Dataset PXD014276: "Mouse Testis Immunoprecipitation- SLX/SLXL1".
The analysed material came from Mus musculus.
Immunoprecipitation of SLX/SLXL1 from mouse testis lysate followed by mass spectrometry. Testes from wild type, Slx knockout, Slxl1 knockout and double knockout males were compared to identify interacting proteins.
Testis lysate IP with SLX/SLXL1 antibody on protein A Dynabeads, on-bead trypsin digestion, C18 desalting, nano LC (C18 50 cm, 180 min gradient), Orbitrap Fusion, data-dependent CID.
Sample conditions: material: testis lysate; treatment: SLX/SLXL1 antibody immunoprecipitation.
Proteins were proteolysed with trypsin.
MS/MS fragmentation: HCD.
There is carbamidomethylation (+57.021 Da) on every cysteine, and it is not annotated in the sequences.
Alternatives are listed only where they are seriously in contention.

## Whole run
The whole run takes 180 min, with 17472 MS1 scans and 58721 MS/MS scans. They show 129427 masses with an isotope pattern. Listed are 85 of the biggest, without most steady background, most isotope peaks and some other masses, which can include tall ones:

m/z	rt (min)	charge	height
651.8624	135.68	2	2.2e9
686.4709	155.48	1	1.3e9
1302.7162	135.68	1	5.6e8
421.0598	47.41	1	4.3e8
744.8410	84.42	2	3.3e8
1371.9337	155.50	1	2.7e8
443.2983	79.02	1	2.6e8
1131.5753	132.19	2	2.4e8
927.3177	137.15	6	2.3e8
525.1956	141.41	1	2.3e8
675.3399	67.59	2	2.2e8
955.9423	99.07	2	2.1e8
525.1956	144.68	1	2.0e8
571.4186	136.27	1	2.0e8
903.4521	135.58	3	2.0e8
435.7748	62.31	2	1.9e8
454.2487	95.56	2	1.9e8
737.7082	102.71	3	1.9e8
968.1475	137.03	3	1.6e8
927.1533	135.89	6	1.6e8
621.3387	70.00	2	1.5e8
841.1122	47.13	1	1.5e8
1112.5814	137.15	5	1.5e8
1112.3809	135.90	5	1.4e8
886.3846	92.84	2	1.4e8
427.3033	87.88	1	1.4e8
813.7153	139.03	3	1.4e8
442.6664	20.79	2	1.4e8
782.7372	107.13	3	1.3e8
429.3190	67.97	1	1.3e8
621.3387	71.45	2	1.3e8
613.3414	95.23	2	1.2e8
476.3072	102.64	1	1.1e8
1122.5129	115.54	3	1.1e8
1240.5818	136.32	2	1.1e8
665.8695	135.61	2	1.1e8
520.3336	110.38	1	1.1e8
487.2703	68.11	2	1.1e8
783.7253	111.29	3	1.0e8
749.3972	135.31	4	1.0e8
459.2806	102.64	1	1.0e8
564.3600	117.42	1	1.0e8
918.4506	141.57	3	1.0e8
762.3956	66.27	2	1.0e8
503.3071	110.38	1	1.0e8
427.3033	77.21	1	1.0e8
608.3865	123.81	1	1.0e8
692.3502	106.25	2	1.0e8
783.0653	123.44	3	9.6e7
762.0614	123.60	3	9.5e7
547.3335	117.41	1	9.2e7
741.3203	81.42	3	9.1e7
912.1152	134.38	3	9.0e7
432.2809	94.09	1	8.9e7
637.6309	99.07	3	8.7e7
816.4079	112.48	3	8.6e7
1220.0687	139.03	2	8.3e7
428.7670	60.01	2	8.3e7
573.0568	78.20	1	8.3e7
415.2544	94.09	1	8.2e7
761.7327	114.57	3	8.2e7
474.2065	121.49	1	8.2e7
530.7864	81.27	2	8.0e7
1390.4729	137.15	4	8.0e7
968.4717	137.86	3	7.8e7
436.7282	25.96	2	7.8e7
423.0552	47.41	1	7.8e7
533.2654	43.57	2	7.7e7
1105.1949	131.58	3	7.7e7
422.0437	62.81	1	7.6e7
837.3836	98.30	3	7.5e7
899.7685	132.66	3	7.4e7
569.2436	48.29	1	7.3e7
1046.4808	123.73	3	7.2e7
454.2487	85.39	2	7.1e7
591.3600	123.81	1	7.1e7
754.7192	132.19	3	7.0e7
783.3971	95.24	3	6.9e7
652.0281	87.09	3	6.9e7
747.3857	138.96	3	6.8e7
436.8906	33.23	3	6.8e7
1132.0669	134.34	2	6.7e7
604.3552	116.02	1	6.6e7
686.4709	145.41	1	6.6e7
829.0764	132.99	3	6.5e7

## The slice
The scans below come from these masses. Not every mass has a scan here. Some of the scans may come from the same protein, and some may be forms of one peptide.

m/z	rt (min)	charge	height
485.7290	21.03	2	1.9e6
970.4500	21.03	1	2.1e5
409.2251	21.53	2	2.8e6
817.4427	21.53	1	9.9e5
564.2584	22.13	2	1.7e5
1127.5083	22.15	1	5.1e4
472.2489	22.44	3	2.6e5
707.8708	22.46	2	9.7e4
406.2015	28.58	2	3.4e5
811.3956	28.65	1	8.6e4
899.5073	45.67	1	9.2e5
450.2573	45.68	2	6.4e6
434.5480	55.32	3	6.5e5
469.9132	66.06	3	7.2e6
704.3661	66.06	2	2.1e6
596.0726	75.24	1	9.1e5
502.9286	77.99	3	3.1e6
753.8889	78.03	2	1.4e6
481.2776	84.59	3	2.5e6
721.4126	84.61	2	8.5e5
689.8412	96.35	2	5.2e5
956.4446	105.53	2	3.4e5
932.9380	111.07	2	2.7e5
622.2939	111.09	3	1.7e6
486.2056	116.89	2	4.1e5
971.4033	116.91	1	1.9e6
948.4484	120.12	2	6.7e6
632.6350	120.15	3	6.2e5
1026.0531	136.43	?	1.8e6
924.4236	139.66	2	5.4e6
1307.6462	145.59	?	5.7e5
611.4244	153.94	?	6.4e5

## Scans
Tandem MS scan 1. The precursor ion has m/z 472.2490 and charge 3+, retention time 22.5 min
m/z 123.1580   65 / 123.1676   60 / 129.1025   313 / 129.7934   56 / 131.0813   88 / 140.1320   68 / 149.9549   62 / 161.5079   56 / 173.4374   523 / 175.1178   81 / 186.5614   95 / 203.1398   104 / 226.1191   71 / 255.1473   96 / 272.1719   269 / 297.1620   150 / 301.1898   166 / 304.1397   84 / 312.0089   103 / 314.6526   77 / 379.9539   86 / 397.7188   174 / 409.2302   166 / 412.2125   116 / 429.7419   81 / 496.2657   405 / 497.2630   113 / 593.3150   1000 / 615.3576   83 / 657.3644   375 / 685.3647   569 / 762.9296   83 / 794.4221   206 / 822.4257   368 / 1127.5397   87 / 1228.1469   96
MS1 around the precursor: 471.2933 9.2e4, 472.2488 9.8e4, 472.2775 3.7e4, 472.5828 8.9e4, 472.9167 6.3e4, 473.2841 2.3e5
What each peak is:
593.3150 y5
685.3647 b6
496.2657 y4
657.3644 a6
822.4257 b7
272.1719 y2
409.2302 y3
297.1620 y5^2+
255.1473 y2-NH3
131.0813 a2
175.1178 y1
Matches:
1) SALRQEHPSHPR, probability 0.99
Protein: X-linked retinitis pigmentosa GTPase regulator-interacting protein 1 (Rpgrip1, Q9EPQ2)

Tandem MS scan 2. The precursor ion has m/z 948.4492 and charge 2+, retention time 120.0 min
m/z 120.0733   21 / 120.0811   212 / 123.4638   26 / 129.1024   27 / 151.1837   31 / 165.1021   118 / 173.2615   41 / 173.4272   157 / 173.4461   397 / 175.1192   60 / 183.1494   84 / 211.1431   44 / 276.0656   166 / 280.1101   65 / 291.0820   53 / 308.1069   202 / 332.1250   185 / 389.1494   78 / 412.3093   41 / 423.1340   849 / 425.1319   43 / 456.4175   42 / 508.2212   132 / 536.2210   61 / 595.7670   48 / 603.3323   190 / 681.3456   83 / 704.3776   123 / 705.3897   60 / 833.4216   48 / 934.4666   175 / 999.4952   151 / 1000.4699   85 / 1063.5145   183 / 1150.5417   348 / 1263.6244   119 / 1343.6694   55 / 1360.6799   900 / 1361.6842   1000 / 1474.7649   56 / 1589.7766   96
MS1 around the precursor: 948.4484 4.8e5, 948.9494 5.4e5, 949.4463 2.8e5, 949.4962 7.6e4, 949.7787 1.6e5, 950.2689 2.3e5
What each peak is:
1361.6842 y12 iso1
1360.6799 y12
423.1340 b3
1150.5417 y10
120.0811 immonium F
308.1069 b2
603.3323 y5
1063.5145 y9
934.4666 y8
276.0656 internal-CD
508.2212 a4
704.3776 y6
1263.6244 y11
183.1494 internal-LP-CO
389.1494 internal-CDL
280.1101 a2
536.2210 b4
175.1192 y1
833.4216 y7
211.1431 internal-LP
Matches:
1) FCDLPLSETETPMSLR, probability 0.99
Protein: X-linked retinitis pigmentosa GTPase regulator-interacting protein 1 (Rpgrip1, Q9EPQ2)

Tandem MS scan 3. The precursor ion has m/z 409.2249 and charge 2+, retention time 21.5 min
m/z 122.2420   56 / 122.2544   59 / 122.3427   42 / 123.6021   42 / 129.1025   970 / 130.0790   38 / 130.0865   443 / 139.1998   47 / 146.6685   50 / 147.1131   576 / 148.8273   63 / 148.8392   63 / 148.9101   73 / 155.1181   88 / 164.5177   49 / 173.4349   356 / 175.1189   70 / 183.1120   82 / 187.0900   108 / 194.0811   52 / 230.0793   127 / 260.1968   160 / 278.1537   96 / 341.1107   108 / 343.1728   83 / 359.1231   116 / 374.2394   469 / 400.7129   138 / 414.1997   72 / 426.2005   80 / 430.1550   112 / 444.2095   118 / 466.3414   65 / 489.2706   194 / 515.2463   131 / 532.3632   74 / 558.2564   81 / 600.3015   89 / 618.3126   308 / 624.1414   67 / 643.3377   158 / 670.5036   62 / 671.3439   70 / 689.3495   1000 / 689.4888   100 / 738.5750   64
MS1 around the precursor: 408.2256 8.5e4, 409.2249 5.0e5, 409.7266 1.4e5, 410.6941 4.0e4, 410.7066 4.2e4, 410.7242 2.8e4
What each peak is:
689.3495 y7
129.1025 y1-H2O
147.1131 y1
374.2394 y4
130.0865 y1-NH3
618.3126 y6
489.2706 y5
260.1968 y2
400.7129 precursor-NH3^2+
230.0793 internal-DGG
444.2095 b4
359.1231 internal-EDGG
600.3015 y6-H2O
183.1120 b2-NH3
558.2564 b6
426.2005 b4-H2O
671.3439 b7
Matches:
1) KAEDGGLK, probability 0.99
Protein: X-linked retinitis pigmentosa GTPase regulator-interacting protein 1 (Rpgrip1, Q9EPQ2)

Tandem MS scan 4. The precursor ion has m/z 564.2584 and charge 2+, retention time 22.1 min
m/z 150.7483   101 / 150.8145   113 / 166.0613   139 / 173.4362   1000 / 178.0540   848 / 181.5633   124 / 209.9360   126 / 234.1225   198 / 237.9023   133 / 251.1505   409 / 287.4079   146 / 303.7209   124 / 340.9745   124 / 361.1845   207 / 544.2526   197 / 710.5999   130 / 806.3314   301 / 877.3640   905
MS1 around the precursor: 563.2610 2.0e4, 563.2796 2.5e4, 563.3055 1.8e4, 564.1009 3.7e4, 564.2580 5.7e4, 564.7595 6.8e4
What each peak is:
877.3640 y8
251.1505 b2
806.3314 y7
361.1845 y3
Matches:
1) LHAQDSDEGR, probability 0.85
2) something unlisted, probability 0.15
Protein: X-linked retinitis pigmentosa GTPase regulator-interacting protein 1 (Rpgrip1, Q9EPQ2)

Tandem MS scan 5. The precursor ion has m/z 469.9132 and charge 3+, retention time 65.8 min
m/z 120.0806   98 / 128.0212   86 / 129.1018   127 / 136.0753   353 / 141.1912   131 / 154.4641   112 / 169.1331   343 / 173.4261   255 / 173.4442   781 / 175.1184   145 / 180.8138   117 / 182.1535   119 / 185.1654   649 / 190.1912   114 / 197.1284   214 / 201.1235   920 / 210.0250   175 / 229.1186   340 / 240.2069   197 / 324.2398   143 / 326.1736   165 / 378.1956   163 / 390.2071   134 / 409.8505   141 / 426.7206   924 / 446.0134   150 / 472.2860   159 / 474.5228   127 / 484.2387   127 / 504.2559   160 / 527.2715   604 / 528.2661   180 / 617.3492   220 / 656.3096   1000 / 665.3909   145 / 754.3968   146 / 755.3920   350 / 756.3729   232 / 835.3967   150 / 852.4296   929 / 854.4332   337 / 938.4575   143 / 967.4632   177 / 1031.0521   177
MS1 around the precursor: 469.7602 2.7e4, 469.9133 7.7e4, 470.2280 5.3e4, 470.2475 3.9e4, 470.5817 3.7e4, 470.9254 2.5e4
What each peak is:
656.3096 y5
852.4296 y7
426.7206 y7^2+
201.1235 internal-ID-CO
185.1654 a2
527.2715 y4
755.3920 y6
169.1331 internal-PV-CO
229.1186 internal-ID
197.1284 internal-PV
967.4632 y8
326.1736 internal-LDP
378.1956 y6^2+
835.3967 y7-NH3
175.1184 y1
390.2071 y3
484.2387 y8^2+
Matches:
1) VIDLDPVEHQSR, probability 0.99
Protein: X-linked retinitis pigmentosa GTPase regulator-interacting protein 1 (Rpgrip1, Q9EPQ2)

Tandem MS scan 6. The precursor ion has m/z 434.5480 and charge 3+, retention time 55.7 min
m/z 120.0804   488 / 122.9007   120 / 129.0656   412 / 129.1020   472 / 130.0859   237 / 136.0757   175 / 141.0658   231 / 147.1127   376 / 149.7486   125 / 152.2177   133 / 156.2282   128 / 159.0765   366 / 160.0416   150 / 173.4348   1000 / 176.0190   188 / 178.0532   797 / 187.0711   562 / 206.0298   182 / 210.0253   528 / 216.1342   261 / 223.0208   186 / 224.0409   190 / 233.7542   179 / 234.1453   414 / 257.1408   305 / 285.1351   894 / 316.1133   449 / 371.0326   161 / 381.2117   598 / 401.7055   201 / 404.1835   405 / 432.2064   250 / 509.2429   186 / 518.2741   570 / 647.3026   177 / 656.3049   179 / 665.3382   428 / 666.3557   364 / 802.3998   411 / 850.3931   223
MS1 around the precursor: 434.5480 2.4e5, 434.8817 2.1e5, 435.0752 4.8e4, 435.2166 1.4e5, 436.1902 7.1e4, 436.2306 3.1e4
What each peak is:
381.2117 y3
518.2741 y4
120.0804 immonium F
129.1020 y1-H2O
316.1133 internal-GEE
665.3382 y5
234.1453 y2
129.0656 b2
802.3998 y6
147.1127 y1
216.1342 y2-H2O
432.2064 internal-FHF
130.0859 y1-NH3
401.7055 y6^2+
Matches:
1) AGEEIHFHFSK, probability 0.99
Protein: X-linked retinitis pigmentosa GTPase regulator-interacting protein 1 (Rpgrip1, Q9EPQ2)

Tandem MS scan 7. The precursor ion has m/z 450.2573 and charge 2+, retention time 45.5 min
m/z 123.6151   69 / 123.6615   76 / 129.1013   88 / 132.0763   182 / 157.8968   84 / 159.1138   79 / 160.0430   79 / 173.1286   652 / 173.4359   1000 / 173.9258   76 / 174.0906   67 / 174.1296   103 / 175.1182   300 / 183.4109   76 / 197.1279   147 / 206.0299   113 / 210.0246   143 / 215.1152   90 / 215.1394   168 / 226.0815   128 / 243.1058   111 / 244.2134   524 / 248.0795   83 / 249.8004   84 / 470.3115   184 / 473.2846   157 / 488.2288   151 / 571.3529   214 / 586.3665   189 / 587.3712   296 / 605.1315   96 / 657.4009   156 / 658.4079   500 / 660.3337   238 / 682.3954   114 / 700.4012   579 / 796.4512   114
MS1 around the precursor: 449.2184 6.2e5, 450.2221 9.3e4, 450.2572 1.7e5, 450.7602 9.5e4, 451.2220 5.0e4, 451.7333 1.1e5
What each peak is:
175.1182 y1
586.3665 y5
473.2846 y4
657.4009 y6
226.0815 b2-NH3
243.1058 b2
215.1152 a2
Matches:
1) NQAIQIGR, probability 0.98
Protein: X-linked retinitis pigmentosa GTPase regulator-interacting protein 1 (Rpgrip1, Q9EPQ2)

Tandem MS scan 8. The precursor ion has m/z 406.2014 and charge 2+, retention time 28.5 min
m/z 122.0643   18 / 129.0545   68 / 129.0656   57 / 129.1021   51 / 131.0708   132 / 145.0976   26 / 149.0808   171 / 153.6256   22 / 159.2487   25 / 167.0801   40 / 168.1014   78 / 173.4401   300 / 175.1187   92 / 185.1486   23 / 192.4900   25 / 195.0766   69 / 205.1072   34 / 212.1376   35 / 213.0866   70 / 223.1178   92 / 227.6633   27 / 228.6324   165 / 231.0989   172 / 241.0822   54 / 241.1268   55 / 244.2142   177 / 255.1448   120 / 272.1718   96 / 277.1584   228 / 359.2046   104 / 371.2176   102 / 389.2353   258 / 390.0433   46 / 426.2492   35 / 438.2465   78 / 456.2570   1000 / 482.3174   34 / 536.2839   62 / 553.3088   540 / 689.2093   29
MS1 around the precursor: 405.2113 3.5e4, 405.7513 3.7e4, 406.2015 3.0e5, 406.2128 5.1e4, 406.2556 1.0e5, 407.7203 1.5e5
What each peak is:
456.2570 y4
553.3088 y5
277.1584 y5^2+
231.0989 a2
228.6324 y4^2+
255.1448 y2-NH3
359.2046 y3
272.1718 y2
175.1187 y1
438.2465 y4-H2O
536.2839 y5-NH3
241.0822 b2-H2O
Matches:
1) EEPPSPR, probability 0.98
Protein: X-linked retinitis pigmentosa GTPase regulator-interacting protein 1 (Rpgrip1, Q9EPQ2)

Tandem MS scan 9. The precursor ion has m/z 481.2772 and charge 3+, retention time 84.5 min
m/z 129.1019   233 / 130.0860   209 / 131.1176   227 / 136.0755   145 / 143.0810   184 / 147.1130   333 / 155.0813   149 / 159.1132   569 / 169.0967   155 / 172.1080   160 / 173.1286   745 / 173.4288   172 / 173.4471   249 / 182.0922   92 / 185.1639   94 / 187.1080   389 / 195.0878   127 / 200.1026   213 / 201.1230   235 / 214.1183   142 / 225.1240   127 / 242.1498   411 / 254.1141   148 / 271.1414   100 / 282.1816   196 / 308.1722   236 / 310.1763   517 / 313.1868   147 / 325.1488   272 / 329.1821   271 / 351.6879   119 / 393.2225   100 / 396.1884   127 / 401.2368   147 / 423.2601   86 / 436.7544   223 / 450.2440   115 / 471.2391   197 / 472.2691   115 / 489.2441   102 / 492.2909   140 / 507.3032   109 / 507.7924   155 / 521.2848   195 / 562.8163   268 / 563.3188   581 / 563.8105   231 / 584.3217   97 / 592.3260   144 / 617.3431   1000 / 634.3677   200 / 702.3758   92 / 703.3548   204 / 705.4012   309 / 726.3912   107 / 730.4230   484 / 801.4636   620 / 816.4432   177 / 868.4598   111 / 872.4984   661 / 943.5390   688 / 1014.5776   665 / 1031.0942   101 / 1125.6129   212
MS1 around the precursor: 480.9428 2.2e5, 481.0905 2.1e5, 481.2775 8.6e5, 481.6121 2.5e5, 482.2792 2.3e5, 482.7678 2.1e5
What each peak is:
617.3431 y5
173.1286 internal-SL-CO
943.5390 y9
1014.5776 y10
872.4984 y8
801.4636 y7
159.1132 a2
310.1763 y2
730.4230 y6
242.1498 internal-LQ
187.1080 b2
147.1130 y1
329.1821 internal-SLQ
308.1722 internal-LHG
201.1230 internal-SL
129.1019 y1-H2O
436.7544 y8^2+
200.1026 internal-QA
1125.6129 y11-NH3
130.0860 y1-NH3
471.2391 internal-HGIY
282.1816 b3-H2O
143.0810 internal-AA
172.1080 internal-QA-CO
169.0967 b2-H2O
507.7924 y10^2+
401.2368 y7^2+
313.1868 internal-LQA
136.0755 immonium Y
214.1183 internal-AAA
195.0878 internal-HG
472.2691 y9^2+
271.1414 internal-QAA
393.2225 internal-AALH
423.2601 y3
Matches:
1) VSLQAAAALHGIYK, probability 0.99
Protein: X-linked retinitis pigmentosa GTPase regulator-interacting protein 1 (Rpgrip1, Q9EPQ2)

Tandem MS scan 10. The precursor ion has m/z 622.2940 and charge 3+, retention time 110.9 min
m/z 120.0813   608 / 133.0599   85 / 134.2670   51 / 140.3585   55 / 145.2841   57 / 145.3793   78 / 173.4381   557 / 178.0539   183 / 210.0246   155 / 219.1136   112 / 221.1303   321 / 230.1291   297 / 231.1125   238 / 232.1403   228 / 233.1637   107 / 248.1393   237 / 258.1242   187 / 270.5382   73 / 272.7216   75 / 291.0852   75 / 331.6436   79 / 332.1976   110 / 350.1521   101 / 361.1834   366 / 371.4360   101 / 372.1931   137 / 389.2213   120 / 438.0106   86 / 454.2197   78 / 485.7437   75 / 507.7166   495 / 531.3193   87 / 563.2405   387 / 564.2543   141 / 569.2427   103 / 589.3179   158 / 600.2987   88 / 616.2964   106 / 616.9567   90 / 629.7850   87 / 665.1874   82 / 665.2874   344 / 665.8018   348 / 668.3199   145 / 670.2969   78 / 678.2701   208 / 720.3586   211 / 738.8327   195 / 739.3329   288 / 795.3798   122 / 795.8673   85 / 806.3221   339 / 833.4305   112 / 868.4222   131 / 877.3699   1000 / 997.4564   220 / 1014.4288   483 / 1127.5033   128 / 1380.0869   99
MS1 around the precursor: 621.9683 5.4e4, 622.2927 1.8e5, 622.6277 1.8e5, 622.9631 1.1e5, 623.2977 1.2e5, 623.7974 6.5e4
Relative to scan 4, the neutral mass is about 737.36 Da heavier. The peaks in common include scan 4's y3, y7 and y8.
What each peak is:
877.3699 y8
120.0813 immonium F
507.7166 y9^2+
1014.4288 y9
563.2405 y5
361.1834 y3
665.2874 y12^2+
806.3221 y7
739.3329 y13^2+ iso1
248.1393 a2
232.1403 y2
720.3586 b6-H2O
678.2701 y6
738.8327 y13^2+
258.1242 b2-H2O
589.3179 b5-H2O
564.2543 y10^2+
372.1931 b3-NH3
1127.5033 y10
795.3798 y14^2+
389.2213 b3
833.4305 b7-H2O
219.1136 internal-FA
332.1976 internal-LFA
616.2964 precursor-H2O^3+
350.1521 internal-FAM
629.7850 y11^2+
485.7437 b8-H2O^2+
Matches:
1) QFLFAMLHAQDSDEGR, probability 0.99
Protein: X-linked retinitis pigmentosa GTPase regulator-interacting protein 1 (Rpgrip1, Q9EPQ2)

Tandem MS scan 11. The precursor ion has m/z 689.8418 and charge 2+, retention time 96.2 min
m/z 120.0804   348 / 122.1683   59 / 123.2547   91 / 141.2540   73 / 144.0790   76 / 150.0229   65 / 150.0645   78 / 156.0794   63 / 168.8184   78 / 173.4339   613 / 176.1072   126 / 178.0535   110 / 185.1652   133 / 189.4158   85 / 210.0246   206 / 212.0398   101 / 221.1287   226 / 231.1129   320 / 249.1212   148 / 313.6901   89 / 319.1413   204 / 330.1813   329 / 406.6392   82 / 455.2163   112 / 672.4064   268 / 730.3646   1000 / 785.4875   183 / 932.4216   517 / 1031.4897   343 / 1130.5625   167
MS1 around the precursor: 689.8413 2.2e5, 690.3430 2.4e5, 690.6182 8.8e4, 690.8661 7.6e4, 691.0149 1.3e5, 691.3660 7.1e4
What each peak is:
730.3646 y6
932.4216 y8
120.0804 immonium F
1031.4897 y9
330.1813 b3-H2O
231.1129 b2-H2O
221.1287 a2
1130.5625 y10
249.1212 b2
455.2163 internal-PLDE
Matches:
1) FTVVSDPLDEEK, probability 0.90
Protein: X-linked retinitis pigmentosa GTPase regulator-interacting protein 1 (Rpgrip1, Q9EPQ2)

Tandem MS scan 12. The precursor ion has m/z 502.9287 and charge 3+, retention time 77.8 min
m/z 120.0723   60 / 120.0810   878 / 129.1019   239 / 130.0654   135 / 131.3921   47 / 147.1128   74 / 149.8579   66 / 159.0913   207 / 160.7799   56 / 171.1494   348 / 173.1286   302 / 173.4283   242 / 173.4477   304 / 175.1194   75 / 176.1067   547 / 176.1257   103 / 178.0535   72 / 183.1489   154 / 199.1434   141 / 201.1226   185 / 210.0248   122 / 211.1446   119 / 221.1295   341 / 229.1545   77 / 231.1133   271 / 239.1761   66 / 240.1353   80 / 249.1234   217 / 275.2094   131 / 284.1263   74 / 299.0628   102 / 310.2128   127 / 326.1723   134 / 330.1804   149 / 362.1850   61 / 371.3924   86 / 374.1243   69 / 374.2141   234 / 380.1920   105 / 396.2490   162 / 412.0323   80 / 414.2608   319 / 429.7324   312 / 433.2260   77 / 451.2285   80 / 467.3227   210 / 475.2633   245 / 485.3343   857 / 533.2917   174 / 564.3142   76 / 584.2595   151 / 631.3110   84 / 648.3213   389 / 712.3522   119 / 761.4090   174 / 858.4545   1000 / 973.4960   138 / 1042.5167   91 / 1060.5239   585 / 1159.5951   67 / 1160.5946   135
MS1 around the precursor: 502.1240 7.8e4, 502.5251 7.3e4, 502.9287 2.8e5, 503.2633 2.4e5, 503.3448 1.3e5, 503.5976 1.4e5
Relative to scan 11, this peptide measures about 128.10 Da heavier. Shared peaks include scan 11's b2. Shifted by that mass: that scan's y6 to 858.4545 (y7 here), y8 to 1060.5239 (y9 here), y9 to 1159.5951 (y10 here).
What each peak is:
858.4545 y7
120.0810 immonium F
1060.5239 y9
648.3213 y5
171.1494 internal-VV-CO
221.1295 a2
429.7324 y7^2+
173.1286 internal-TV-CO
231.1133 b2-H2O
129.1019 y1-H2O
249.1234 b2
201.1226 internal-TV
761.4090 y6
533.2917 y4
183.1489 internal-PL-CO
584.2595 internal-PLDEE
330.1804 b3-H2O
199.1434 internal-VV
973.4960 y8
326.1723 internal-DPL
275.2094 y2
712.3522 internal-PLDEEK
211.1446 internal-PL
1042.5167 y9-H2O
631.3110 b6-H2O
147.1128 y1
1159.5951 y10
Matches:
1) FTVVSDPLDEEKK, probability 0.99
Protein: X-linked retinitis pigmentosa GTPase regulator-interacting protein 1 (Rpgrip1, Q9EPQ2)
Probable second peptide in the scan: EIHALASAGKPLASWTAQR [z=4] - y1 175.1194, y3 374.2141, b3 380.1920, b4 451.2285, y4 475.2633, b5 564.3142

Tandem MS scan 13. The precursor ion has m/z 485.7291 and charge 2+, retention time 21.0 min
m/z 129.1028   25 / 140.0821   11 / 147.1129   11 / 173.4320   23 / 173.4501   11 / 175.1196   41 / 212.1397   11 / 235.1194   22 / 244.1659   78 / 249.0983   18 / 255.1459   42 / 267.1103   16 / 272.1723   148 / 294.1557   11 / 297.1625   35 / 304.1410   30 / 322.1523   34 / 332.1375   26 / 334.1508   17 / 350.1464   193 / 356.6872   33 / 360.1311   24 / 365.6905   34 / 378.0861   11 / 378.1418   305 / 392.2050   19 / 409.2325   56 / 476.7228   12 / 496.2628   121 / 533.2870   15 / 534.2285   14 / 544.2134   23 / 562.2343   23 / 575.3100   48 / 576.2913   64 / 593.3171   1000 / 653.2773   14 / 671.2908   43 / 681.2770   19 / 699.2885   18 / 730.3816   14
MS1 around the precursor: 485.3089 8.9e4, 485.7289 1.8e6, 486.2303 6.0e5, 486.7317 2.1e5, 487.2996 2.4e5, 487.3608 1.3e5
Against scan 1, this peptide measures about 444.28 Da lighter. Recurring here: that scan's y1, y2, y3, y4, y5 and y5^2+. Moved by the same mass: scan 1's b7 to 378.1418 (b3 here).
What each peak is:
593.3171 y5
378.1418 b3
350.1464 b6^2+
272.1723 y2
496.2628 y4
576.2913 y5-NH3
409.2325 y3
575.3100 y5-H2O
671.2908 a6
255.1459 y2-NH3
175.1196 y1
297.1625 y5^2+
322.1523 internal-HPS
365.6905 y6^2+
356.6872 y6-H2O^2+
304.1410 internal-HPS-H2O
360.1311 b3-H2O
544.2134 b5-H2O
235.1194 internal-HP
681.2770 b6-H2O
392.2050 y3-NH3
699.2885 b6
249.0983 internal-EH-H2O
267.1103 internal-EH
730.3816 y6
476.7228 precursor-H2O^2+
Matches:
1) [Gln->pyro-Glu]-QEHPSHPR, probability 0.99
Protein: X-linked retinitis pigmentosa GTPase regulator-interacting protein 1 (Rpgrip1, Q9EPQ2)

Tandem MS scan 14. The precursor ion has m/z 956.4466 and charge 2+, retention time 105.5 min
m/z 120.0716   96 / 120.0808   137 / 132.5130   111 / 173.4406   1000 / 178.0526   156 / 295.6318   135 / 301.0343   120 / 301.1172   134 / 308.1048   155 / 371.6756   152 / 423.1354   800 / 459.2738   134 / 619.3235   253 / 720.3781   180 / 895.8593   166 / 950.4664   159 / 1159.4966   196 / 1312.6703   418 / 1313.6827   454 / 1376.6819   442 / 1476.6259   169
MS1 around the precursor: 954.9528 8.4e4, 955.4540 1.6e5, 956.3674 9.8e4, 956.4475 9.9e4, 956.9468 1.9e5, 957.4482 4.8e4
Against scan 2, this peptide measures about 15.99 Da heavier. Recurring here: scan 2's b2 and b3. Moved by the same mass: scan 2's y5 to 619.3235, y6 to 720.3781, y8 to 950.4664, y12 to 1376.6819.
What each peak is:
423.1354 b3
1376.6819 y12
619.3235 y5
720.3781 y6
950.4664 y8
308.1048 b2
120.0808 immonium F
Matches:
1) FCDLPLSETETPM[Oxidation]SLR, probability 0.90
Protein: X-linked retinitis pigmentosa GTPase regulator-interacting protein 1 (Rpgrip1, Q9EPQ2)

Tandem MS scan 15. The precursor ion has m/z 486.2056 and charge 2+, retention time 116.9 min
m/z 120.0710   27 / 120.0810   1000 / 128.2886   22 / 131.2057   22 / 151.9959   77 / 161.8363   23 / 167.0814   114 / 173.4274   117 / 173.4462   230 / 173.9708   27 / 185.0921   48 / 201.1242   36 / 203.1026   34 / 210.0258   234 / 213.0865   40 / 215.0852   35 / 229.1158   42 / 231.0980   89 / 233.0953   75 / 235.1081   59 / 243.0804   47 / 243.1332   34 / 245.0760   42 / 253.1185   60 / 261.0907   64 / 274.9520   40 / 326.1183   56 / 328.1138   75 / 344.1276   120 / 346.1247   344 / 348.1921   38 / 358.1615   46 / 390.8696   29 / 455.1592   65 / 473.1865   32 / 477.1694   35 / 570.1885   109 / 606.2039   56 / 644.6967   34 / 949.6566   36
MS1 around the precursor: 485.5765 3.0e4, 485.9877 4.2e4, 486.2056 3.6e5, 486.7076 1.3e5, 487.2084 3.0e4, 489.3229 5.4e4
What each peak is:
120.0810 immonium F
346.1247 internal-TED
344.1276 b3-H2O
231.0980 internal-TE
328.1138 internal-TED-H2O
233.0953 a2
261.0907 b2
253.1185 y2
235.1081 y2-H2O
606.2039 b5
243.0804 b2-H2O
358.1615 internal-EDL
245.0760 internal-ED
213.0865 internal-TE-H2O
348.1921 y3-H2O
203.1026 internal-TE-CO
Matches:
1) EMTEDLFS, probability 0.90
Protein: X-linked retinitis pigmentosa GTPase regulator-interacting protein 1 (Rpgrip1, Q9EPQ2)

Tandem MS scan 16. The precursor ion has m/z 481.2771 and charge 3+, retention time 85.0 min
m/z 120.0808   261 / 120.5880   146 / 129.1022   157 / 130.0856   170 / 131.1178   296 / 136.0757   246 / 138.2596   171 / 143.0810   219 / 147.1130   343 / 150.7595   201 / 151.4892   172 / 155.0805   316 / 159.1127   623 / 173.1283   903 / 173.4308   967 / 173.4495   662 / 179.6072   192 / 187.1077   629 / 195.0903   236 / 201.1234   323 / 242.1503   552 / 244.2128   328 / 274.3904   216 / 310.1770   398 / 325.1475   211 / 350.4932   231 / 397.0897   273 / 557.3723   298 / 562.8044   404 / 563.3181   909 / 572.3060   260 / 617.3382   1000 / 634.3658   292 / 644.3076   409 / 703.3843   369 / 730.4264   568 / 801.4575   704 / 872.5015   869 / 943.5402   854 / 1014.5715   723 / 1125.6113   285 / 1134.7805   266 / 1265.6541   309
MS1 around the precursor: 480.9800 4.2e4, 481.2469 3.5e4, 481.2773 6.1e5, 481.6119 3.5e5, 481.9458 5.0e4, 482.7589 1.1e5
Same precursor as scan 9. Recurring here: that scan's y1, y2, y5, y6, y7, y8, y9 and y10.
What each peak is:
617.3382 y5
173.1283 internal-SL-CO
872.5015 y8
943.5402 y9
1014.5715 y10
801.4575 y7
187.1077 b2
159.1127 a2
730.4264 y6
242.1503 internal-LQ
310.1770 y2
147.1130 y1
201.1234 internal-SL
1125.6113 y11-NH3
136.0757 immonium Y
143.0810 internal-AA
130.0856 y1-NH3
129.1022 y1-H2O
Matches:
1) VSLQAAAALHGIYK, probability 0.99
Protein: X-linked retinitis pigmentosa GTPase regulator-interacting protein 1 (Rpgrip1, Q9EPQ2)

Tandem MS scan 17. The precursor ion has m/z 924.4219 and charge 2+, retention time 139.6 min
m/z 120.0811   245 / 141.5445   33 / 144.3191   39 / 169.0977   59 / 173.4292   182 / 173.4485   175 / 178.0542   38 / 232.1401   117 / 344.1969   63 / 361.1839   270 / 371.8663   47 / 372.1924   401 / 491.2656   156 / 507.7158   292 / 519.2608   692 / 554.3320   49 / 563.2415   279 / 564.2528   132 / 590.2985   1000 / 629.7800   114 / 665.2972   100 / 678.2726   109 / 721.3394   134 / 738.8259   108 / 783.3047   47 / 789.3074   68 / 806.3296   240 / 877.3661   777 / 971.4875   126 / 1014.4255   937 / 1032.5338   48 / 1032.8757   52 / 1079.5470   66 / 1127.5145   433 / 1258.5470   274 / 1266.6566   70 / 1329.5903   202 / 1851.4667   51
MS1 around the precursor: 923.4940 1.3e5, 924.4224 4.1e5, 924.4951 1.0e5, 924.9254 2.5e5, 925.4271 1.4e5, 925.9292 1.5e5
Relative to scan 10, this peptide measures about 17.03 Da lighter. Shared peaks include that scan's y8, y9, y9^2+, y10, y10^2+, y11^2+, y12^2+ and y13^2+. Shifted by that mass: scan 10's b3 to 372.1924.
What each peak is:
590.2985 b5
1014.4255 y9
877.3661 y8
519.2608 b4
1127.5145 y10
372.1924 b3
507.7158 y9^2+
563.2415 y5
1258.5470 y11
361.1839 y3
120.0811 immonium F
806.3296 y7
1329.5903 y12
491.2656 a4
721.3394 b6
564.2528 y10^2+
971.4875 b8
232.1401 y2
629.7800 y11^2+
678.2726 y6
738.8259 y13^2+
665.2972 y12^2+
789.3074 y7-NH3
344.1969 a3
Matches:
1) [Gln->pyro-Glu]-QFLFAMLHAQDSDEGR, probability 0.99
Protein: X-linked retinitis pigmentosa GTPase regulator-interacting protein 1 (Rpgrip1, Q9EPQ2)

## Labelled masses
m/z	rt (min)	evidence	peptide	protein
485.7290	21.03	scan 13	[Gln->pyro-Glu]-QEHPSHPR	Rpgrip1
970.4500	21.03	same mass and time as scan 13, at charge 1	[Gln->pyro-Glu]-QEHPSHPR	Rpgrip1
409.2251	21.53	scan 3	KAEDGGLK	Rpgrip1
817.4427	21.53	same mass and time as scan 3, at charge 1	KAEDGGLK	Rpgrip1
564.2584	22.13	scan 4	LHAQDSDEGR	Rpgrip1
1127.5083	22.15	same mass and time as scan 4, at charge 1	LHAQDSDEGR	Rpgrip1
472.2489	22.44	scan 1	SALRQEHPSHPR	Rpgrip1
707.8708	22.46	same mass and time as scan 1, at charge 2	SALRQEHPSHPR	Rpgrip1
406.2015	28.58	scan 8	EEPPSPR	Rpgrip1
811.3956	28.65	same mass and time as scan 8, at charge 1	EEPPSPR	Rpgrip1
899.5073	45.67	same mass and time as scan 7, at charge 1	NQAIQIGR	Rpgrip1
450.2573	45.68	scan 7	NQAIQIGR	Rpgrip1
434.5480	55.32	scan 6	AGEEIHFHFSK	Rpgrip1
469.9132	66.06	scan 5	VIDLDPVEHQSR	Rpgrip1
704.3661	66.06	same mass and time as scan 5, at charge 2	VIDLDPVEHQSR	Rpgrip1
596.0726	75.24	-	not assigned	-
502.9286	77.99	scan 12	FTVVSDPLDEEKK	Rpgrip1
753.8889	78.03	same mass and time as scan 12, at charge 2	FTVVSDPLDEEKK	Rpgrip1
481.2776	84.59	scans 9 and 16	VSLQAAAALHGIYK	Rpgrip1
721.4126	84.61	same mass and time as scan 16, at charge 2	VSLQAAAALHGIYK	Rpgrip1
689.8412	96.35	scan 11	FTVVSDPLDEEK	Rpgrip1
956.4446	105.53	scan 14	FCDLPLSETETPM[Oxidation]SLR	Rpgrip1
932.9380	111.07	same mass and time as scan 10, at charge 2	QFLFAMLHAQDSDEGR	Rpgrip1
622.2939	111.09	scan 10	QFLFAMLHAQDSDEGR	Rpgrip1
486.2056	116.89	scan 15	EMTEDLFS	Rpgrip1
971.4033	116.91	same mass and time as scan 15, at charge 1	EMTEDLFS	Rpgrip1
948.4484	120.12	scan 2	FCDLPLSETETPMSLR	Rpgrip1
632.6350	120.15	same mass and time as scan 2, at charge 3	FCDLPLSETETPMSLR	Rpgrip1
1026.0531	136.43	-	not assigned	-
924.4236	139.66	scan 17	[Gln->pyro-Glu]-QFLFAMLHAQDSDEGR	Rpgrip1
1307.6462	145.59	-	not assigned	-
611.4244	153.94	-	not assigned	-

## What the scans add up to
- Scans 1, 2, 3, 4, 5, 6, 7, 8, 9, 10, 11, 12, 13, 14, 15, 16 and 17: 14 peptides of X-linked retinitis pigmentosa GTPase regulator-interacting protein 1 (Rpgrip1, Q9EPQ2). These scans cover residues 1087-1094, 1100-1118, 1193-1208, 1212-1234, 1236-1251, 1254-1266, 1300-1307 and 1310-1331 of its 1331 residues.